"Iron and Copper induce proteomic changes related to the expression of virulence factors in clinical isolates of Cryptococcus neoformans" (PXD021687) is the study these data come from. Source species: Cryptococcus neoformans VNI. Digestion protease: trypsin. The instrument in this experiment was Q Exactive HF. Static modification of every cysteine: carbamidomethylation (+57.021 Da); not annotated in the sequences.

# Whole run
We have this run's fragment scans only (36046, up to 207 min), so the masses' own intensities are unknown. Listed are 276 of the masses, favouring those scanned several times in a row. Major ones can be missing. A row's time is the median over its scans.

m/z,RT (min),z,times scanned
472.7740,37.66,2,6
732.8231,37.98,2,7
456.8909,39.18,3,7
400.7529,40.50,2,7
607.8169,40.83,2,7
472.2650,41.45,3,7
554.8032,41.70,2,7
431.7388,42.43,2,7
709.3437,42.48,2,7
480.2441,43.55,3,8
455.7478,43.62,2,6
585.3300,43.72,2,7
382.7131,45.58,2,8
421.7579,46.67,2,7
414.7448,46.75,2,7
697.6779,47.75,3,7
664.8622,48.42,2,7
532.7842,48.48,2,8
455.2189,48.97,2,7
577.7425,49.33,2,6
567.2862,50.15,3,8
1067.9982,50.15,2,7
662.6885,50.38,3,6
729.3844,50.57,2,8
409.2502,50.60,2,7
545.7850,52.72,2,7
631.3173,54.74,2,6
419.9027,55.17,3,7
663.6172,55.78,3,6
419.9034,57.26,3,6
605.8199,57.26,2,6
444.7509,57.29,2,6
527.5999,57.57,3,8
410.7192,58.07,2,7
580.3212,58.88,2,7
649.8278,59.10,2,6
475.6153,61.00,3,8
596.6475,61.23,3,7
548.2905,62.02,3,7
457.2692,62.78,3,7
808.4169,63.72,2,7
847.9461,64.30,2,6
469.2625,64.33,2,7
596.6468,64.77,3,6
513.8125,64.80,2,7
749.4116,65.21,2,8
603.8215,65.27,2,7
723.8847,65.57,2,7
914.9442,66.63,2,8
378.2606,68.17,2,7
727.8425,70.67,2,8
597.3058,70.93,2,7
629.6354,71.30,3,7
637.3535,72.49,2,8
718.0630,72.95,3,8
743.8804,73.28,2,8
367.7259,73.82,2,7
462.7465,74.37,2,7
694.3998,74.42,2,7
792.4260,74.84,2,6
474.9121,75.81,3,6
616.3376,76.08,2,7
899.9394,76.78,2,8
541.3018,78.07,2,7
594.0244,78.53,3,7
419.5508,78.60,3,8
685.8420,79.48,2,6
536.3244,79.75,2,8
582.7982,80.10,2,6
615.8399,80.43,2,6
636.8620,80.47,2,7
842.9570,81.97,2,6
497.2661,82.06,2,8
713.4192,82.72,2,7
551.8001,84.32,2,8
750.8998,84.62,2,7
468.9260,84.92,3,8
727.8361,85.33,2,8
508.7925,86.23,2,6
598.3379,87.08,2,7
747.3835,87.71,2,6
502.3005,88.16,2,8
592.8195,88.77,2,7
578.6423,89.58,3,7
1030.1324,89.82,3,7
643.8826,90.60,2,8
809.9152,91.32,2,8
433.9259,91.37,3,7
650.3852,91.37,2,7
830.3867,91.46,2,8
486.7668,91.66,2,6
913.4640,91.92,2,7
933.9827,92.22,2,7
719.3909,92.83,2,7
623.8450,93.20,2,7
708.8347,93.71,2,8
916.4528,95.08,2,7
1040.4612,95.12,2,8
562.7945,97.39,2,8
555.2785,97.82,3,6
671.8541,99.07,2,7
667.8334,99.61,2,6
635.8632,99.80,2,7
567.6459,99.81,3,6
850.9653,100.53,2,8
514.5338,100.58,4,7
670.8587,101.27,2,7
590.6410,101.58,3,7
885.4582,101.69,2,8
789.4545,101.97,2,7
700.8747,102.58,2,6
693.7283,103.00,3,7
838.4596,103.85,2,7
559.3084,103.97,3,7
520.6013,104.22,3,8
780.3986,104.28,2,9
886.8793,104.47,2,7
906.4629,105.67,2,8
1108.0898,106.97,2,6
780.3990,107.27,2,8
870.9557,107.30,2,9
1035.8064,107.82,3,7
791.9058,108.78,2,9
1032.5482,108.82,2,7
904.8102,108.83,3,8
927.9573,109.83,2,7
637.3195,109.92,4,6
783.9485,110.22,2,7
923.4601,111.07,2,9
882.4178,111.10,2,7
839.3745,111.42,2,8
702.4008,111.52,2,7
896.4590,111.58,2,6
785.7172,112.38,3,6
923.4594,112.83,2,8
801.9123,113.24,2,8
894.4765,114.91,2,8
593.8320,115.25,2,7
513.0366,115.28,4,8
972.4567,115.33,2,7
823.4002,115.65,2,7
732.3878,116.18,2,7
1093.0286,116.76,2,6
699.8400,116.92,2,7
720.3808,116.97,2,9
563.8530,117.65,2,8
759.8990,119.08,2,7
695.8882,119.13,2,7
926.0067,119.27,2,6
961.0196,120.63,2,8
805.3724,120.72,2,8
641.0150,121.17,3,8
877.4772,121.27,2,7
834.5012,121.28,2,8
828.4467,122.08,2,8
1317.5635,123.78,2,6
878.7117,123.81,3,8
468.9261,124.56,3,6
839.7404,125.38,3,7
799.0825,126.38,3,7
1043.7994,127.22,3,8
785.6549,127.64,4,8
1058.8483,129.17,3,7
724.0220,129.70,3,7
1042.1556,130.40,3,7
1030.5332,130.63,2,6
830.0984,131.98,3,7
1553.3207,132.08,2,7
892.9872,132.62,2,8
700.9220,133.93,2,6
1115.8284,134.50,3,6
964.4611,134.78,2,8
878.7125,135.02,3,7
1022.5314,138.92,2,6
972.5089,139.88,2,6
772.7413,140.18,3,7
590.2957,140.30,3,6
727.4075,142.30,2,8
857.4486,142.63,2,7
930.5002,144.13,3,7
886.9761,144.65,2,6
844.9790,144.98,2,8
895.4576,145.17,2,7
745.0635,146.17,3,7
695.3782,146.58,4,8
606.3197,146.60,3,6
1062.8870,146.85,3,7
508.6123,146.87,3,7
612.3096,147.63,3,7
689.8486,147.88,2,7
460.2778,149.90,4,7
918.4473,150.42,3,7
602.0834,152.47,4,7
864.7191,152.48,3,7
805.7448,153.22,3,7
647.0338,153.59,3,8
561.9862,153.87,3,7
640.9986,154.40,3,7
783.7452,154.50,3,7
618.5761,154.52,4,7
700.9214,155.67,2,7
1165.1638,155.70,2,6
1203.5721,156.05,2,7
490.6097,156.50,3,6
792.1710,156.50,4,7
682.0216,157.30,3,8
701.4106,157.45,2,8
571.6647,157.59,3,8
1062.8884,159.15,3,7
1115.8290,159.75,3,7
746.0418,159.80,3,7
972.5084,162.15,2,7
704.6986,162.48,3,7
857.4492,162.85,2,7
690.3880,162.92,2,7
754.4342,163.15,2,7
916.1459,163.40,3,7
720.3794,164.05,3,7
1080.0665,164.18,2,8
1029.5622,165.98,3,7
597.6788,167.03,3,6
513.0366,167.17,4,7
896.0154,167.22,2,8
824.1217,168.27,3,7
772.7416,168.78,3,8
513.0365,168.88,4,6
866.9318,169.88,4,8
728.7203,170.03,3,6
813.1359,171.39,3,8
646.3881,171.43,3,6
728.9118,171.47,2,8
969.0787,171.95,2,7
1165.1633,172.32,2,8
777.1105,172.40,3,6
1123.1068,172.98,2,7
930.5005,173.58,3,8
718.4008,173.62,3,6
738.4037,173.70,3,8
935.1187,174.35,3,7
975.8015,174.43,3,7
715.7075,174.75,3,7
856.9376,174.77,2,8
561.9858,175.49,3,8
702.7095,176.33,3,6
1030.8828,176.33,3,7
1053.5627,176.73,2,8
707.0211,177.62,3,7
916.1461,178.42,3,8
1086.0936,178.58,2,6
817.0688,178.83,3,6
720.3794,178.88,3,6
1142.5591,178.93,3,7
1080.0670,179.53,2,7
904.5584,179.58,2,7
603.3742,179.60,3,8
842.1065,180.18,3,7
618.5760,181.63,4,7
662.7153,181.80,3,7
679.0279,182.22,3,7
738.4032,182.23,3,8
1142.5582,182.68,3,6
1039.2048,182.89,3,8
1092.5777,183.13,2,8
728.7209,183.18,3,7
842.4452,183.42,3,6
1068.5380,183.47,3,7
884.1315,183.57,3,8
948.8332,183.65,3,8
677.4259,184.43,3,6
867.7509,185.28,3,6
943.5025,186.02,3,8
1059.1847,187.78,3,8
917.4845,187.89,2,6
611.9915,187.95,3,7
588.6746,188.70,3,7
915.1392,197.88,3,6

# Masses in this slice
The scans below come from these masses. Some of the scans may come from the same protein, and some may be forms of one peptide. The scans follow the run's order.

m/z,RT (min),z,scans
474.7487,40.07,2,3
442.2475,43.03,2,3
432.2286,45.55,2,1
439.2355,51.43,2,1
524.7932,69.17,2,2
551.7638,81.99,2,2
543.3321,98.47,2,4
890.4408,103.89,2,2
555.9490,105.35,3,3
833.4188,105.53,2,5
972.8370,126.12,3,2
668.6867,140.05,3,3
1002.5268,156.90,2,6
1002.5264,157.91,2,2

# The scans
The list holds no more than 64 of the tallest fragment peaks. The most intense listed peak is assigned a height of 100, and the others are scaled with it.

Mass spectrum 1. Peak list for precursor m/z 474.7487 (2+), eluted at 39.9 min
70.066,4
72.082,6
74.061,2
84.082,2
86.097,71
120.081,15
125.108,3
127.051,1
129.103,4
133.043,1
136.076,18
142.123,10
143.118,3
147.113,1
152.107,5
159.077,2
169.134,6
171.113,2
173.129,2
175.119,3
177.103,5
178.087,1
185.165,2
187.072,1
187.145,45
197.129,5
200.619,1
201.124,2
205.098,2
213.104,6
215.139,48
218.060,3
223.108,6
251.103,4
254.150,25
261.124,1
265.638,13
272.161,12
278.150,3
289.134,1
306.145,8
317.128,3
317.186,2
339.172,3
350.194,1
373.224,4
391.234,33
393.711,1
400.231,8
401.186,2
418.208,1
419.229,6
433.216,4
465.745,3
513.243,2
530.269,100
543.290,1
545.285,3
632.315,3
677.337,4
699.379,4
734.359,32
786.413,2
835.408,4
Candidate sequences:
1. LTGFPGNSR [99%]
Peak annotations: 175.12 y1+, 433.22 y4+, 530.27 y5+, 265.64 y5++, 677.34 y6+, 339.17 y6++, 734.36 y7+, 835.41 y8+, 418.21 y8++, 215.14 b2+, 272.16 b3+, 419.23 b4+, 513.24 y5-NH3+, 197.13 b2-H2O+, 254.15 b3-H2O+, 187.15 a2+, 391.23 a4+, 465.75 precursor-H2O++, 159.08 internal-TG, 177.10 internal-GF-CO, 205.10 internal-GF, 306.15 internal-TGF, 70.07 imm P, 74.06 imm T, 86.10 imm L/I, 120.08 imm F

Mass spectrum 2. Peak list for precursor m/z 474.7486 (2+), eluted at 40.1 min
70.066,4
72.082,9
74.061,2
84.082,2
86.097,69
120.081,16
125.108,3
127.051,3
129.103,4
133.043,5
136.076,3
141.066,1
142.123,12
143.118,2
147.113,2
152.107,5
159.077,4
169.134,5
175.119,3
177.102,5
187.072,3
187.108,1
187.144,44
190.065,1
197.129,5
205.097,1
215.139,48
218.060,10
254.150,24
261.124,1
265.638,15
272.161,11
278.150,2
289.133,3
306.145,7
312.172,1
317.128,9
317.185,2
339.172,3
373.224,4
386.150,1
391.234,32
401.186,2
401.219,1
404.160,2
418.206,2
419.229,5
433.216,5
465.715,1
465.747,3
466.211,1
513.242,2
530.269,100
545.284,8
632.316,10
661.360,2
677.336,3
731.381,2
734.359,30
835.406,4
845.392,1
The same precursor as scan 1 and at about the same time. Recurring here: scan 1's y4+, y5+, y5++, y6+, y6++, y7+, y8+ and y8++.
Candidate sequences:
1. LTGFPGNSR [99%]
Peak annotations: 175.12 y1+, 433.22 y4+, 530.27 y5+, 265.64 y5++, 677.34 y6+, 339.17 y6++, 734.36 y7+, 835.41 y8+, 418.21 y8++, 215.14 b2+, 272.16 b3+, 419.23 b4+, 513.24 y5-NH3+, 197.13 b2-H2O+, 254.15 b3-H2O+, 401.22 b4-H2O+, 187.14 a2+, 391.23 a4+, 465.75 precursor-H2O++, 141.07 internal-TG-H2O, 159.08 internal-TG, 177.10 internal-GF-CO, 205.10 internal-GF, 306.15 internal-TGF, 70.07 imm P, 74.06 imm T, 86.10 imm L/I, 120.08 imm F

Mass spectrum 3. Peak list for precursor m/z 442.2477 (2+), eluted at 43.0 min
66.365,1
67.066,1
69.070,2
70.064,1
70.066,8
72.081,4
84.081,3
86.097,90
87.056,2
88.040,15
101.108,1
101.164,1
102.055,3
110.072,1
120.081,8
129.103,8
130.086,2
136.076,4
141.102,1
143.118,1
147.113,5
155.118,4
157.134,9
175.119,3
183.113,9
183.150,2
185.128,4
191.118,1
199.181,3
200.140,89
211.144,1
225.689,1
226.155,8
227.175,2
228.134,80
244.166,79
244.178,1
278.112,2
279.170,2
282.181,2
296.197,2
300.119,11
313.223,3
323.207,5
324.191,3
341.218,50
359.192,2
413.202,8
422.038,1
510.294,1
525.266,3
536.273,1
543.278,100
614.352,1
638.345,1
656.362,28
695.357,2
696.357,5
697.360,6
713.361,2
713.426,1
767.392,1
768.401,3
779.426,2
Candidate sequences:
1. NLIPSDPK [99%]
Peak annotations: 147.11 y1+, 244.17 y2+, 359.19 y3+, 543.28 y5+, 656.36 y6+, 228.13 b2+, 341.22 b3+, 129.10 y1-H2O+, 130.09 y1-NH3+, 226.16 y2-H2O+, 525.27 y5-H2O+, 638.35 y6-H2O+, 323.21 b3-H2O+, 324.19 b3-NH3+, 87.06 a1+, 200.14 a2+, 313.22 a3+, 183.15 internal-IP-CO, 199.18 internal-LI-CO, 211.14 internal-IP, 227.18 internal-LI, 300.12 internal-PSD, 413.20 internal-IPSD, 70.07 imm P, 84.08 imm K-NH3, 86.10 imm L/I, 88.04 imm D, 101.11 imm K

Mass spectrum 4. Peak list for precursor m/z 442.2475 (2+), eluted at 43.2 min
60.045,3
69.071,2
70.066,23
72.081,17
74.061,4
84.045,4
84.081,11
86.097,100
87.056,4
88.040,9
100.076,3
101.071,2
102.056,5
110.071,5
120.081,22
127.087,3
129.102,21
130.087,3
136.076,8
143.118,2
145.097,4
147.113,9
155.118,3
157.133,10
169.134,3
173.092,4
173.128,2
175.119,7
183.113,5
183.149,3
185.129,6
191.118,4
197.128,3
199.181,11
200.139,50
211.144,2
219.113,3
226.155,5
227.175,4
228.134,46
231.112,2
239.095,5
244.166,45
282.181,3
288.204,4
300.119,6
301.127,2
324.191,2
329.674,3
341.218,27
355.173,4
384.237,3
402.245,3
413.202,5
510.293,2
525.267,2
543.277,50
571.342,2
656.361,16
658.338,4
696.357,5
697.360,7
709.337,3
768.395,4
Same precursor as scan 3 and at about the same time. Recurring here: scan 3's b2+, b3+, y1+, y2+, y5+ and y6+.
Candidate sequences:
1. NLIPSDPK [99%]
Peak annotations: 147.11 y1+, 244.17 y2+, 543.28 y5+, 656.36 y6+, 228.13 b2+, 341.22 b3+, 129.10 y1-H2O+, 130.09 y1-NH3+, 226.16 y2-H2O+, 525.27 y5-H2O+, 324.19 b3-NH3+, 87.06 a1+, 200.14 a2+, 183.15 internal-IP-CO, 199.18 internal-LI-CO, 211.14 internal-IP, 227.18 internal-LI, 300.12 internal-PSD, 413.20 internal-IPSD, 60.05 imm S, 70.07 imm P, 84.08 imm K-NH3, 86.10 imm L/I, 88.04 imm D

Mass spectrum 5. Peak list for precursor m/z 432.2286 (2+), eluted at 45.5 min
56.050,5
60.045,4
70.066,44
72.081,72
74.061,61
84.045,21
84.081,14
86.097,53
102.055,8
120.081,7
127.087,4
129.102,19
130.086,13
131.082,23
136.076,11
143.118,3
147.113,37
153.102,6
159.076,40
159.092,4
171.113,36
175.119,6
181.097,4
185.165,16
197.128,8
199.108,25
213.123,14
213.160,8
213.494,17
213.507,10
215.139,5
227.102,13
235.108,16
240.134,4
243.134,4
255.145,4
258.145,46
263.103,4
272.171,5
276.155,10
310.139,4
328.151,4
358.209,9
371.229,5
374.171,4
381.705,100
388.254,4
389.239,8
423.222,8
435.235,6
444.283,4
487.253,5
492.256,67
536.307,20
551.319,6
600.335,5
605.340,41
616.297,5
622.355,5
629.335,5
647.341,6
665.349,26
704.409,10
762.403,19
Candidate sequences:
1. TPEFLEK [99%]
Peak annotations: 147.11 y1+, 276.16 y2+, 389.24 y3+, 536.31 y4+, 665.35 y5+, 762.40 y6+, 381.71 y6++, 199.11 b2+, 328.15 b3+, 129.10 y1-H2O+, 130.09 y1-NH3+, 258.15 y2-H2O+, 371.23 y3-H2O+, 647.34 y5-H2O+, 181.10 b2-H2O+, 310.14 b3-H2O+, 74.06 a1+, 171.11 a2+, 423.22 precursor-H2O++, 215.14 internal-LE-CO, 227.10 internal-PE, 243.13 internal-LE, 374.17 internal-PEF, 487.25 internal-PEFL, 616.30 internal-PEFLE, 70.07 imm P, 84.05 imm E-H2O, 84.08 imm K-NH3, 86.10 imm L/I, 102.06 imm E, 120.08 imm F
Probably co-isolated: SAVLGYPR, charge 2, m/z 431.74; its peaks: 159.08 b2+, 175.12 y1+, 272.17 y2+, 435.24 y3+, 492.26 y4+, 605.34 y5+, 704.41 y6+

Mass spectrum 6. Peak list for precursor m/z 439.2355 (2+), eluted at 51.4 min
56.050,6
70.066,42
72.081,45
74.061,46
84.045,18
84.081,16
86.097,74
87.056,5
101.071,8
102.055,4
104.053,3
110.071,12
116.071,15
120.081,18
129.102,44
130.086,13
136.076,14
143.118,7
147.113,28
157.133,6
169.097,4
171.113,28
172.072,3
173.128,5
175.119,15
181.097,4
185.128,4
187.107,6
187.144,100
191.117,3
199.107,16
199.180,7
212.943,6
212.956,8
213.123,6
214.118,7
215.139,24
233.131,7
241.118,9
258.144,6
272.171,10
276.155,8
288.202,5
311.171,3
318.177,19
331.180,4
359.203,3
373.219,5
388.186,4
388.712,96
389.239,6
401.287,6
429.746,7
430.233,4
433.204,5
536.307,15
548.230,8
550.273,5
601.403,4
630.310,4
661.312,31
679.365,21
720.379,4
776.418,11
Relative to scan 5, this peptide measures about 14.01 Da heavier. Recurring here: that scan's b2+, y1+, y2+, y3+ and y4+. Moved by the same mass, divided by the ion's charge: that scan's y5+ to 679.37, y6+ to 776.42, y6++ to 388.71.
Candidate sequences:
1. TPE[+14.0157]FLEK [90%]
Peak annotations: 147.11 y1+, 276.16 y2+, 389.24 y3+, 536.31 y4+, 679.37 y5+, 776.42 y6+, 388.71 y6++, 199.11 b2+, 129.10 y1-H2O+, 130.09 y1-NH3+, 258.14 y2-H2O+, 331.18 y5-H2O++, 181.10 b2-H2O+, 74.06 a1+, 171.11 a2+, 430.23 precursor-H2O++, 213.12 internal-PE[+14.0157]-CO, 241.12 internal-PE[+14.0157], 388.19 internal-PE[+14.0157]F, 630.31 internal-PE[+14.0157]FLE, 70.07 imm P, 84.05 imm E-H2O, 84.08 imm K-NH3, 86.10 imm L/I, 102.06 imm E, 120.08 imm F

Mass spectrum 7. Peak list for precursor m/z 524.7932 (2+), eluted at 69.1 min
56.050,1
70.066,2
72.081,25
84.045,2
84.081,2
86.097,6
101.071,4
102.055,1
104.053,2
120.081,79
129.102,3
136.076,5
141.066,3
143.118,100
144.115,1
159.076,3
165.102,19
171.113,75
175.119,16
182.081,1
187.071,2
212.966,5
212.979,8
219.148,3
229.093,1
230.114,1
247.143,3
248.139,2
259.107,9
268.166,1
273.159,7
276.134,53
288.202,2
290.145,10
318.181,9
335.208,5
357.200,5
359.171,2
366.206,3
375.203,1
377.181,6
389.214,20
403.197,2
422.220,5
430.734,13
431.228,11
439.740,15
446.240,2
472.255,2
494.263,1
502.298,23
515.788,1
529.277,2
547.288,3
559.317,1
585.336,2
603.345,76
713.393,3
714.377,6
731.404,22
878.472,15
Candidate sequences:
1. AVFQTLVDR [99%]
Peak annotations: 175.12 y1+, 290.15 y2+, 389.21 y3+, 502.30 y4+, 603.35 y5+, 731.40 y6+, 366.21 y6++, 878.47 y7+, 439.74 y7++, 171.11 b2+, 318.18 b3+, 446.24 b4+, 547.29 b5+, 585.34 y5-H2O+, 713.39 y6-H2O+, 714.38 y6-NH3+, 357.20 y6-H2O++, 430.73 y7-H2O++, 431.23 y7-NH3++, 529.28 b5-H2O+, 143.12 a2+, 515.79 precursor-H2O++, 219.15 internal-VF-CO, 230.11 internal-QT, 247.14 internal-VF, 248.14 internal-FQ-CO, 276.13 internal-FQ, 359.17 internal-FQT-H2O, 375.20 internal-VFQ, 377.18 internal-FQT, 72.08 imm V, 84.05 imm Q-NH3, 86.10 imm L/I, 101.07 imm Q, 120.08 imm F

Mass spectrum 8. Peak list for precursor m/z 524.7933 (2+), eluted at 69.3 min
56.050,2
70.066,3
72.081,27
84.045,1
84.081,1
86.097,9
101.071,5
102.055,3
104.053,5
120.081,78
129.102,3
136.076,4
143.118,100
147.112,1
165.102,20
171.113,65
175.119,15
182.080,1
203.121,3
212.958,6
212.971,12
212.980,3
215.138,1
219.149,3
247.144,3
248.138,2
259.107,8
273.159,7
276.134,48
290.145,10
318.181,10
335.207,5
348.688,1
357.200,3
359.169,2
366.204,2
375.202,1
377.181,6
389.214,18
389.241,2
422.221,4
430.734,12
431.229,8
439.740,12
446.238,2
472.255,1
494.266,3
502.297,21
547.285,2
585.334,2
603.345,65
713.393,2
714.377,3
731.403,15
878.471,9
The same precursor as scan 7 and at about the same time. The peaks in common include that scan's y2+, y3+, y4+, y5+, y6+, y6++, y7+ and y7++.
Candidate sequences:
1. AVFQTLVDR [99%]
Peak annotations: 175.12 y1+, 290.15 y2+, 389.21 y3+, 502.30 y4+, 603.35 y5+, 731.40 y6+, 366.20 y6++, 878.47 y7+, 439.74 y7++, 171.11 b2+, 318.18 b3+, 446.24 b4+, 547.29 b5+, 585.33 y5-H2O+, 713.39 y6-H2O+, 714.38 y6-NH3+, 357.20 y6-H2O++, 430.73 y7-H2O++, 431.23 y7-NH3++, 143.12 a2+, 215.14 internal-TL, 219.15 internal-VF-CO, 247.14 internal-VF, 248.14 internal-FQ-CO, 276.13 internal-FQ, 359.17 internal-FQT-H2O, 375.20 internal-VFQ, 377.18 internal-FQT, 72.08 imm V, 84.05 imm Q-NH3, 86.10 imm L/I, 101.07 imm Q, 120.08 imm F

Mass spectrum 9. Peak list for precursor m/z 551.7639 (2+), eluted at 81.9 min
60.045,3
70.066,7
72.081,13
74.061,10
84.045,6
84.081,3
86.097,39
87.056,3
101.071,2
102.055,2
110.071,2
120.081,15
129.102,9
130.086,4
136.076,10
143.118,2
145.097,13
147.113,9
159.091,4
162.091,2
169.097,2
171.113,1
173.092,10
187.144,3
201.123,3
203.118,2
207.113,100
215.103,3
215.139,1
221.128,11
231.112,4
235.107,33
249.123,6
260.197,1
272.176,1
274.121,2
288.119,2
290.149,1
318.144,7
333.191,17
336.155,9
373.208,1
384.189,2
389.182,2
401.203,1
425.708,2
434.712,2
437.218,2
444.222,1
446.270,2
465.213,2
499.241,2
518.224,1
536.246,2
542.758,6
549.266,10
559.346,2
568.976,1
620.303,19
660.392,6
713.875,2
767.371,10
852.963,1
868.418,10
Candidate sequences:
1. SFTFASEWK [99%]
Peak annotations: 147.11 y1+, 333.19 y2+, 549.27 y4+, 620.30 y5+, 767.37 y6+, 384.19 y6++, 868.42 y7+, 434.71 y7++, 235.11 b2+, 336.16 b3+, 129.10 y1-H2O+, 130.09 y1-NH3+, 444.22 y3-H2O+, 425.71 y7-H2O++, 499.24 y8-H2O++, 318.14 b3-H2O+, 465.21 b4-H2O+, 536.25 b5-H2O+, 60.05 a1+, 207.11 a2+, 542.76 precursor-H2O++, 221.13 internal-FT-CO, 231.11 internal-FT-H2O, 249.12 internal-FT, 288.12 internal-ASE, 74.06 imm T, 84.05 imm E-H2O, 84.08 imm K-NH3, 102.06 imm E, 120.08 imm F, 159.09 imm W

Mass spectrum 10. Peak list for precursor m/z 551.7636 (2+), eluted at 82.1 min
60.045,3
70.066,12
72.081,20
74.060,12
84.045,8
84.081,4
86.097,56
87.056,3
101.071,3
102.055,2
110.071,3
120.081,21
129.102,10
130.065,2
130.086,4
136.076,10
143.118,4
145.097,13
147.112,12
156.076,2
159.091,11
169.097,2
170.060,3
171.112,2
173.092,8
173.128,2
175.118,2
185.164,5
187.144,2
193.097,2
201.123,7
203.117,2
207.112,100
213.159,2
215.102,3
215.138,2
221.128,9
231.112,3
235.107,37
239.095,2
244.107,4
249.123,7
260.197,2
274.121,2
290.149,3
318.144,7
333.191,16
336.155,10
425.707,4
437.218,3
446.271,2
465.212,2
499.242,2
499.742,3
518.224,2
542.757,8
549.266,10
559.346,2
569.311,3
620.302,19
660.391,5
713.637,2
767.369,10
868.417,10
The same precursor as scan 9 and at about the same time. The peaks in common include scan 9's b2+, b3+, y1+, y2+, y4+, y5+, y6+ and y7+.
Candidate sequences:
1. SFTFASEWK [99%]
Peak annotations: 147.11 y1+, 333.19 y2+, 549.27 y4+, 620.30 y5+, 767.37 y6+, 868.42 y7+, 235.11 b2+, 336.16 b3+, 129.10 y1-H2O+, 130.09 y1-NH3+, 425.71 y7-H2O++, 499.24 y8-H2O++, 318.14 b3-H2O+, 465.21 b4-H2O+, 60.05 a1+, 207.11 a2+, 542.76 precursor-H2O++, 221.13 internal-FT-CO, 231.11 internal-FT-H2O, 249.12 internal-FT, 74.06 imm T, 84.05 imm E-H2O, 84.08 imm K-NH3, 102.06 imm E, 120.08 imm F, 159.09 imm W

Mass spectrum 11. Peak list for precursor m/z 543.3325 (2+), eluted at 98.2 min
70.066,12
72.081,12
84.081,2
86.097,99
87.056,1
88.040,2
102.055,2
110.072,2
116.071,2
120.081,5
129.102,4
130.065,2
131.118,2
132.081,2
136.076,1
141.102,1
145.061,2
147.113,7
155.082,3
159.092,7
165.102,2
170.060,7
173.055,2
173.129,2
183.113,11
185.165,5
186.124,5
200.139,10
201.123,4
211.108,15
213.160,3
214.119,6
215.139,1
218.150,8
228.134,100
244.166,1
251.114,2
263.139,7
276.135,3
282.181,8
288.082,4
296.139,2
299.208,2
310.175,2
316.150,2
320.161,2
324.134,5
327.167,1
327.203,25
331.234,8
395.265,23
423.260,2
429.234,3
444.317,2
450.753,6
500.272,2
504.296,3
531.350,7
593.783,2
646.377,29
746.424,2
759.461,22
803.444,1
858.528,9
Candidate sequences:
1. LNVIDSILAK [99%]
Peak annotations: 147.11 y1+, 218.15 y2+, 331.23 y3+, 444.32 y4+, 531.35 y5+, 646.38 y6+, 759.46 y7+, 858.53 y8+, 228.13 b2+, 327.20 b3+, 129.10 y1-H2O+, 201.12 y2-NH3+, 211.11 b2-NH3+, 310.18 b3-NH3+, 423.26 b4-NH3+, 200.14 a2+, 299.21 a3+, 185.17 internal-VI-CO, 186.12 internal-NV-CO, 213.16 internal-VI, 214.12 internal-NV, 316.15 internal-IDS, 429.23 internal-IDSI, 72.08 imm V, 84.08 imm K-NH3, 86.10 imm L/I, 87.06 imm N, 88.04 imm D

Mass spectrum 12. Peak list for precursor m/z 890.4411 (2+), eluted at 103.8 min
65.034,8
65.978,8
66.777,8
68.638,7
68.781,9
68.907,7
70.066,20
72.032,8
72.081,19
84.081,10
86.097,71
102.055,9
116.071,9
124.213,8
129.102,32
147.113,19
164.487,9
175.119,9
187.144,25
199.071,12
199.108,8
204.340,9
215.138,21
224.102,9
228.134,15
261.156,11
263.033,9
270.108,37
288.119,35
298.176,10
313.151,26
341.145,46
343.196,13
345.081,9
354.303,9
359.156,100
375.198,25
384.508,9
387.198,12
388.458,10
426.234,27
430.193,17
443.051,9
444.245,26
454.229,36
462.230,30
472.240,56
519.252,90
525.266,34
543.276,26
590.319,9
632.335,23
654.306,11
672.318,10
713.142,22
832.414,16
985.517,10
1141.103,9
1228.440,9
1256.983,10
Candidate sequences:
1. ESAAIAEYIAEIGSNKN [99%]
Peak annotations: 261.16 y2+, 375.20 y3+, 462.23 y4+, 519.25 y5+, 632.34 y6+, 832.41 y8+, 288.12 b3+, 359.16 b4+, 472.24 b5+, 543.28 b6+, 672.32 b7+, 199.07 b2-H2O+, 270.11 b3-H2O+, 341.15 b4-H2O+, 454.23 b5-H2O+, 525.27 b6-H2O+, 654.31 b7-H2O+, 102.06 a1+, 444.25 a5+, 343.20 internal-SAAI, 387.20 internal-GSNK, 84.08 imm K-NH3, 86.10 imm L/I

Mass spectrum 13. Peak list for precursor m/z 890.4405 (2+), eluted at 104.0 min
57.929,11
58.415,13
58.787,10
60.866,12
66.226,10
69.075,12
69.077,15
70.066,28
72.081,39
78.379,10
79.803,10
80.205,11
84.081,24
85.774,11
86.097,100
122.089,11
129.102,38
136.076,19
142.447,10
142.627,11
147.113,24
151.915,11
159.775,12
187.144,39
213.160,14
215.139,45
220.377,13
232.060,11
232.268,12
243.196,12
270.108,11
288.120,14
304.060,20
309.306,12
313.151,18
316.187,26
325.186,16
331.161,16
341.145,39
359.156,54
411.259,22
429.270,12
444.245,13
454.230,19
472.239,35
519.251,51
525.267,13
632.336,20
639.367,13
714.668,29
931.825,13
Same precursor as scan 12 and at about the same time. Shared peaks include that scan's b3+, b4+, b5+, y5+ and y6+.
Candidate sequences:
1. ESAAIAEYIAEIGSNKN [90%]
Peak annotations: 519.25 y5+, 632.34 y6+, 288.12 b3+, 359.16 b4+, 472.24 b5+, 270.11 b3-H2O+, 341.15 b4-H2O+, 454.23 b5-H2O+, 525.27 b6-H2O+, 331.16 a4+, 444.25 a5+, 84.08 imm K-NH3, 86.10 imm L/I, 136.08 imm Y

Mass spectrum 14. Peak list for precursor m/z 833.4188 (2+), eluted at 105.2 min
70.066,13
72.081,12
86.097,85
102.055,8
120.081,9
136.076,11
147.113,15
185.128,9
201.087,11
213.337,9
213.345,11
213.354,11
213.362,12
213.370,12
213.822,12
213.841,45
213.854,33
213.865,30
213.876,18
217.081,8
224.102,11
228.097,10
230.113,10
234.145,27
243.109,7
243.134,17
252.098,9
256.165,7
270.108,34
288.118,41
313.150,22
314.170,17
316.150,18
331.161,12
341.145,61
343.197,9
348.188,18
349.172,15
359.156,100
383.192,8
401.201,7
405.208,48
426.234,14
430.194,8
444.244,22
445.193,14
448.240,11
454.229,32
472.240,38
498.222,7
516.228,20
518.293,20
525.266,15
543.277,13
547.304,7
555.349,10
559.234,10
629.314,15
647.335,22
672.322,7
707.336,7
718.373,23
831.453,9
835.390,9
Against scan 13, the neutral mass is about 114.04 Da lighter. Recurring here: scan 13's b3+, b4+ and b5+. Moved by the same mass: that scan's y5+ to 405.21 (y4+ here), y6+ to 518.29 (y5+ here).
Candidate sequences:
1. ESAAIAEYIAEIGSNK [99%]
Peak annotations: 147.11 y1+, 348.19 y3+, 405.21 y4+, 518.29 y5+, 647.34 y6+, 718.37 y7+, 831.45 y8+, 217.08 b2+, 288.12 b3+, 359.16 b4+, 472.24 b5+, 543.28 b6+, 672.32 b7+, 835.39 b8+, 331.16 y3-NH3+, 270.11 b3-H2O+, 341.15 b4-H2O+, 454.23 b5-H2O+, 525.27 b6-H2O+, 102.06 a1+, 444.24 a5+, 185.13 internal-AI, 201.09 internal-AE, 230.11 internal-SAA, 243.13 internal-EI, 256.17 internal-AAI, 314.17 internal-IAE, 343.20 internal-SAAI, 86.10 imm L/I, 136.08 imm Y
Probably co-isolated: SDLEALSIQCVVDSK, charge 2, m/z 832.41; its peaks: 234.15 y2+, 316.15 b3+, 349.17 y3+, 445.19 b4+, 448.24 y4+, 516.23 b5+, 547.30 y5+, 629.31 b6+, 707.34 y6+

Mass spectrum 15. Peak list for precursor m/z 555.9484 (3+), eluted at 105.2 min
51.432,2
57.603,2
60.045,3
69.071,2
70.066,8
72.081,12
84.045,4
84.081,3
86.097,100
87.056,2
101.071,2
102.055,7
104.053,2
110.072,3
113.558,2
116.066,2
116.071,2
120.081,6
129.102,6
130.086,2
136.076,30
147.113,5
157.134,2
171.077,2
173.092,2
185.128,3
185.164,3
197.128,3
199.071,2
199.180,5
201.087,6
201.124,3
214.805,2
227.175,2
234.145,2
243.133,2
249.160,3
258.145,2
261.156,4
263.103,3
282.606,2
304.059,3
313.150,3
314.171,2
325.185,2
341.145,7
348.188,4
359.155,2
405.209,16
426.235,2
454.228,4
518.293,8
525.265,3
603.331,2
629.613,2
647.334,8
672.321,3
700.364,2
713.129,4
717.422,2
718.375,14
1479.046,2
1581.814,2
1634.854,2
Same neutral mass as scan 14, at another charge and at about the same time. The peaks in common include that scan's b4+, b7+, y1+, y3+, y4+, y5+, y6+ and y7+.
Candidate sequences:
1. ESAAIAEYIAEIGSNK [99%]
Peak annotations: 147.11 y1+, 261.16 y2+, 348.19 y3+, 405.21 y4+, 518.29 y5+, 647.33 y6+, 718.38 y7+, 359.16 b4+, 672.32 b7+, 129.10 y1-H2O+, 130.09 y1-NH3+, 700.36 y7-H2O+, 199.07 b2-H2O+, 341.15 b4-H2O+, 454.23 b5-H2O+, 525.27 b6-H2O+, 102.06 a1+, 157.13 internal-AI-CO, 173.09 internal-AE-CO, 185.13 internal-AI, 201.09 internal-AE, 243.13 internal-EI, 258.15 internal-IGS, 314.17 internal-IAE, 60.05 imm S, 84.05 imm E-H2O, 84.08 imm K-NH3, 86.10 imm L/I, 87.06 imm N, 136.08 imm Y

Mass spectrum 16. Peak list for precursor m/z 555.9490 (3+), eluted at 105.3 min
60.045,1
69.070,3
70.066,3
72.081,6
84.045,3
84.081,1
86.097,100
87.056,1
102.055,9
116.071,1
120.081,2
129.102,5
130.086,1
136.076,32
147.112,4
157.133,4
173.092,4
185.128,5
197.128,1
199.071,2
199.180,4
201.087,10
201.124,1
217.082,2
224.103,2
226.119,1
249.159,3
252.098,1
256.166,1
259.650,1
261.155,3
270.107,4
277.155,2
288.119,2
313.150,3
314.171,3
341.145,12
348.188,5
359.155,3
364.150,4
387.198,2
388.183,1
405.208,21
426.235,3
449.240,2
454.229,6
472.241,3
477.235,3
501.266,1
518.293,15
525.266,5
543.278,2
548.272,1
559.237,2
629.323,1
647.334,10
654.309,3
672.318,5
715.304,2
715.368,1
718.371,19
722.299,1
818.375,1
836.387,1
The same precursor as scan 15 and at about the same time. Recurring here: scan 15's b7+, y1+, y2+, y3+, y4+, y5+, y6+ and y7+.
Candidate sequences:
1. ESAAIAEYIAEIGSNK [99%]
Peak annotations: 147.11 y1+, 261.16 y2+, 348.19 y3+, 405.21 y4+, 518.29 y5+, 259.65 y5++, 647.33 y6+, 718.37 y7+, 217.08 b2+, 288.12 b3+, 359.16 b4+, 472.24 b5+, 543.28 b6+, 672.32 b7+, 129.10 y1-H2O+, 130.09 y1-NH3+, 387.20 y4-H2O+, 388.18 y4-NH3+, 501.27 y5-NH3+, 629.32 y6-H2O+, 199.07 b2-H2O+, 270.11 b3-H2O+, 341.15 b4-H2O+, 454.23 b5-H2O+, 525.27 b6-H2O+, 654.31 b7-H2O+, 102.06 a1+, 157.13 internal-AI-CO, 173.09 internal-AE-CO, 185.13 internal-AI, 201.09 internal-AE, 249.16 internal-YI-CO, 256.17 internal-AAI, 277.16 internal-YI, 314.17 internal-IAE, 364.15 internal-AEY, 477.24 internal-IAEY, 60.05 imm S, 84.05 imm E-H2O, 84.08 imm K-NH3, 86.10 imm L/I, 87.06 imm N, 136.08 imm Y

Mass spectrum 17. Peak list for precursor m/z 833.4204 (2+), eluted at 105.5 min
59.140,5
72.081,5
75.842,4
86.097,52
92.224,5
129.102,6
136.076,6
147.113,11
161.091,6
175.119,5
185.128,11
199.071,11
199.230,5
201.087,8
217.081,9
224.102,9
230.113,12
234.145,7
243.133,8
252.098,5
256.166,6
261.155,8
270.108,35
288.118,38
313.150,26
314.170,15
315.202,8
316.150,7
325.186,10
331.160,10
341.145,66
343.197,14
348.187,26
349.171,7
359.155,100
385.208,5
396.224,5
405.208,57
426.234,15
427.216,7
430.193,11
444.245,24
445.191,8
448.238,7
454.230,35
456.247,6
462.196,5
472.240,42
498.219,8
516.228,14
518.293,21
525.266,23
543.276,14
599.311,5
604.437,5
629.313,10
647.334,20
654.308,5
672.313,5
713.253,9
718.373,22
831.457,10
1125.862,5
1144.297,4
The same neutral mass as scan 16, at another charge and at about the same time. Recurring here: that scan's b7+, y1+, y2+, y3+, y4+, y5+, y6+ and y7+.
Candidate sequences:
1. ESAAIAEYIAEIGSNK [99%]
Peak annotations: 147.11 y1+, 261.16 y2+, 348.19 y3+, 405.21 y4+, 518.29 y5+, 647.33 y6+, 718.37 y7+, 831.46 y8+, 217.08 b2+, 288.12 b3+, 359.16 b4+, 472.24 b5+, 543.28 b6+, 672.31 b7+, 129.10 y1-H2O+, 331.16 y3-NH3+, 199.07 b2-H2O+, 270.11 b3-H2O+, 341.15 b4-H2O+, 454.23 b5-H2O+, 525.27 b6-H2O+, 654.31 b7-H2O+, 444.25 a5+, 185.13 internal-AI, 201.09 internal-AE, 230.11 internal-SAA, 243.13 internal-EI, 256.17 internal-AAI, 314.17 internal-IAE, 343.20 internal-SAAI, 385.21 internal-AIAE, 86.10 imm L/I, 136.08 imm Y

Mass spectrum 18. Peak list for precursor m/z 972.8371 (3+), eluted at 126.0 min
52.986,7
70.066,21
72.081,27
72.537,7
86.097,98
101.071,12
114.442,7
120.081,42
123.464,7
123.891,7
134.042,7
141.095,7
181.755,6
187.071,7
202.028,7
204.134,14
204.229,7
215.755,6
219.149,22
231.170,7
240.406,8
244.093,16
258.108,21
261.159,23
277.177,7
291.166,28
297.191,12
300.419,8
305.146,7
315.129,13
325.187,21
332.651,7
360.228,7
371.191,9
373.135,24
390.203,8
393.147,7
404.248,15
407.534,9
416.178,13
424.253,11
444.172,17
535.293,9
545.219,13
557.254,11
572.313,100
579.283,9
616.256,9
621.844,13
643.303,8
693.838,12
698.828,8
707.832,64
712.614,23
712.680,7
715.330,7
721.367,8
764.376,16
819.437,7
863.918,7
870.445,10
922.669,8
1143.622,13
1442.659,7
Candidate sequences:
1. AIVHSYQATADQEIFVPGGIVNAMLSGK [90%]
Peak annotations: 204.13 y2+, 291.17 y3+, 404.25 y4+, 535.29 y5+, 819.44 y8+, 1143.62 y12+, 572.31 y12++, 621.84 y13++, 870.45 b8+, 579.28 b11++, 707.83 b13++, 764.38 b14++, 698.83 b13-H2O++, 187.07 internal-AD, 244.09 internal-DQ, 258.11 internal-QE, 261.16 internal-IF, 315.13 internal-ADQ, 325.19 internal-PGGI, 360.23 internal-IFV, 371.19 internal-QEI, 373.14 internal-DQE, 390.20 internal-EIF, 416.18 internal-TADQ, 424.25 internal-PGGIV, 444.17 internal-ADQE, 70.07 imm P, 72.08 imm V, 86.10 imm L/I, 101.07 imm Q, 120.08 imm F

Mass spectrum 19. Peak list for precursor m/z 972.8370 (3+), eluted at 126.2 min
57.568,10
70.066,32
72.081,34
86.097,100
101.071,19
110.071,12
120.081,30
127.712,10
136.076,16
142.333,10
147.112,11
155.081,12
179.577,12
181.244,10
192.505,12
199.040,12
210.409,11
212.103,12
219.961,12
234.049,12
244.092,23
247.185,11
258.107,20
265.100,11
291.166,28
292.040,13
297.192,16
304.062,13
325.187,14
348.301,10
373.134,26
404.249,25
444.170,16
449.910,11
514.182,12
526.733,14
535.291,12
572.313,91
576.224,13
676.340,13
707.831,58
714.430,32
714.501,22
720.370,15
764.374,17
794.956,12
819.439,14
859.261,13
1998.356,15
The same precursor as scan 18 and at about the same time. The peaks in common include that scan's b13++, b14++, y3+, y4+, y5+, y8+ and y12++.
Candidate sequences:
1. AIVHSYQATADQEIFVPGGIVNAMLSGK [90%]
Peak annotations: 147.11 y1+, 291.17 y3+, 404.25 y4+, 535.29 y5+, 720.37 y7+, 819.44 y8+, 572.31 y12++, 707.83 b13++, 764.37 b14++, 155.08 internal-PG, 212.10 internal-PGG, 244.09 internal-DQ, 258.11 internal-QE, 325.19 internal-PGGI, 373.13 internal-DQE, 444.17 internal-ADQE, 70.07 imm P, 72.08 imm V, 86.10 imm L/I, 101.07 imm Q, 110.07 imm H, 120.08 imm F, 136.08 imm Y

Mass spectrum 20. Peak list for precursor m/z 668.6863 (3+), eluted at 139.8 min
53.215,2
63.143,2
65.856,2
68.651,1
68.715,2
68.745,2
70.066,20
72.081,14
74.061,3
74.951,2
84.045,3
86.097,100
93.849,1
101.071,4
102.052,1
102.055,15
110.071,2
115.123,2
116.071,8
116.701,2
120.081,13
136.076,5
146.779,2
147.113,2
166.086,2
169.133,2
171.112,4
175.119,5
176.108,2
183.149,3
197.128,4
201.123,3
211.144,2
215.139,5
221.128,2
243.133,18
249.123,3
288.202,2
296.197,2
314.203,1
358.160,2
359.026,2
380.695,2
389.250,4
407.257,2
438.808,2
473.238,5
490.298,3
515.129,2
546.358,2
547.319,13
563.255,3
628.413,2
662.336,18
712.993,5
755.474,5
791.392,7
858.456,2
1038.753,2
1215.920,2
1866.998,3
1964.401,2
Candidate sequences:
1. NPFGFVPVLELEDGTTLR [99%]
Peak annotations: 175.12 y1+, 288.20 y2+, 389.25 y3+, 490.30 y4+, 547.32 y5+, 791.39 y7+, 563.26 b5+, 662.34 b6+, 858.46 b8+, 169.13 internal-VP-CO, 197.13 internal-VP, 215.14 internal-TL, 243.13 internal-LE, 296.20 internal-VPV, 358.16 internal-LED, 70.07 imm P, 72.08 imm V, 74.06 imm T, 84.05 imm E-H2O, 86.10 imm L/I, 102.06 imm E, 120.08 imm F

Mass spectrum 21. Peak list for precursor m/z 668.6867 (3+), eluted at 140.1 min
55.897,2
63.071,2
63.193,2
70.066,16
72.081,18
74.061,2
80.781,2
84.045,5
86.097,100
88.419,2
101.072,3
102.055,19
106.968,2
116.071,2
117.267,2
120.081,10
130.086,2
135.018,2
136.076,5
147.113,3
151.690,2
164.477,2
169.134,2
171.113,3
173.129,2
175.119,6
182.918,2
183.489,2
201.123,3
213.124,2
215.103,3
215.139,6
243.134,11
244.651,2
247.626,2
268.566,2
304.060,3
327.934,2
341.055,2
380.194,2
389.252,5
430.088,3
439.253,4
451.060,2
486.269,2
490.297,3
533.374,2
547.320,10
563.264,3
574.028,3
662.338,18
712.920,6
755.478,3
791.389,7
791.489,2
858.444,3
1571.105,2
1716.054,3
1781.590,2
Same precursor as scan 20 and at about the same time. Recurring here: that scan's b5+, b6+, b8+, y1+, y3+, y4+, y5+ and y7+.
Candidate sequences:
1. NPFGFVPVLELEDGTTLR [90%]
Peak annotations: 175.12 y1+, 389.25 y3+, 490.30 y4+, 547.32 y5+, 791.39 y7+, 563.26 b5+, 662.34 b6+, 858.44 b8+, 215.14 internal-TL, 243.13 internal-LE, 439.25 internal-PVLE, 70.07 imm P, 72.08 imm V, 74.06 imm T, 84.05 imm E-H2O, 86.10 imm L/I, 102.06 imm E, 120.08 imm F

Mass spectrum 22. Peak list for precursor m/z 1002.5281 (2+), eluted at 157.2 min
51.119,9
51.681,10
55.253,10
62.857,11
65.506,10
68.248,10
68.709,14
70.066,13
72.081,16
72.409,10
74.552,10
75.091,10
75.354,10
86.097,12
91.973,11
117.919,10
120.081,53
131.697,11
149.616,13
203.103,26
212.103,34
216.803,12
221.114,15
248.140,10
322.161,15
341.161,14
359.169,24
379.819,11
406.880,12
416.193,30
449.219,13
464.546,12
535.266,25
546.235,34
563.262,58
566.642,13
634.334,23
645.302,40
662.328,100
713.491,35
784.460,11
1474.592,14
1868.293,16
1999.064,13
Candidate sequences:
1. NPFGFVPVLELEDGTTLR [90%]
Peak annotations: 212.10 b2+, 359.17 b3+, 416.19 b4+, 563.26 b5+, 662.33 b6+, 341.16 b3-H2O+, 546.24 b5-NH3+, 645.30 b6-NH3+, 535.27 a5+, 634.33 a6+, 203.10 internal-TT, 449.22 internal-PFGF, 70.07 imm P, 72.08 imm V, 86.10 imm L/I, 120.08 imm F

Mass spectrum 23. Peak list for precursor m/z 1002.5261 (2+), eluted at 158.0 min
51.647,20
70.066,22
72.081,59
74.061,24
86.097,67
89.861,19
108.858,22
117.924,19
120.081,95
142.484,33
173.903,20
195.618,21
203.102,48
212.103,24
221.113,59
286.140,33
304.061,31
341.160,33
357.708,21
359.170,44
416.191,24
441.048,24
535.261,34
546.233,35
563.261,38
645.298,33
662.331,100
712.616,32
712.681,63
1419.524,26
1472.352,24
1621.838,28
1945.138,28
Same precursor as scan 22. Recurring here: that scan's b2+, b3+, b4+, b5+ and b6+.
Candidate sequences:
1. NPFGFVPVLELEDGTTLR [90%]
Peak annotations: 212.10 b2+, 359.17 b3+, 416.19 b4+, 563.26 b5+, 662.33 b6+, 341.16 b3-H2O+, 546.23 b5-NH3+, 645.30 b6-NH3+, 203.10 internal-TT, 70.07 imm P, 72.08 imm V, 74.06 imm T, 86.10 imm L/I, 120.08 imm F

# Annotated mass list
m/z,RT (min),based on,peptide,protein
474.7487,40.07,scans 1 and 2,LTGFPGNSR,Elongation factor 1-gamma (J9VLI9)
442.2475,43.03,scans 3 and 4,NLIPSDPK,Elongation factor 1-gamma (J9VLI9)
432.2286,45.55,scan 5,TPEFLEK,Elongation factor 1-gamma (J9VLI9)
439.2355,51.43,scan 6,TPE[+14.0157]FLEK,Elongation factor 1-gamma (J9VLI9)
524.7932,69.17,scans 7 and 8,AVFQTLVDR,Elongation factor 1-gamma (J9VLI9)
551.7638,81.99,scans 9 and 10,SFTFASEWK,Elongation factor 1-gamma (J9VLI9)
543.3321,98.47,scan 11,LNVIDSILAK,Elongation factor 1-gamma (J9VLI9)
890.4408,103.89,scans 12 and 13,ESAAIAEYIAEIGSNKN,Elongation factor 1-gamma (J9VLI9)
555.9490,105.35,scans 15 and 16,ESAAIAEYIAEIGSNK,Elongation factor 1-gamma (J9VLI9)
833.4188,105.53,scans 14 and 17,ESAAIAEYIAEIGSNK,Elongation factor 1-gamma (J9VLI9)
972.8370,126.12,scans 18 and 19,AIVHSYQATADQEIFVPGGIVNAMLSGK,Elongation factor 1-gamma (J9VLI9)
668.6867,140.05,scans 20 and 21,NPFGFVPVLELEDGTTLR,Elongation factor 1-gamma (J9VLI9)
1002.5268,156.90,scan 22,NPFGFVPVLELEDGTTLR,Elongation factor 1-gamma (J9VLI9)
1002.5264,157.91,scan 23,NPFGFVPVLELEDGTTLR,Elongation factor 1-gamma (J9VLI9)

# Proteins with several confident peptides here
- Scans 1, 2, 3, 4, 5, 6, 7, 8, 9, 10, 11, 12, 13, 14, 15, 16, 17, 18, 19, 20, 21, 22 and 23: 10 peptides of Elongation factor 1-gamma (CNAG_00417, J9VLI9). These scans cover residues 5-13, 33-90, 93-120, 126-134 and 139-148 of its 419 residues.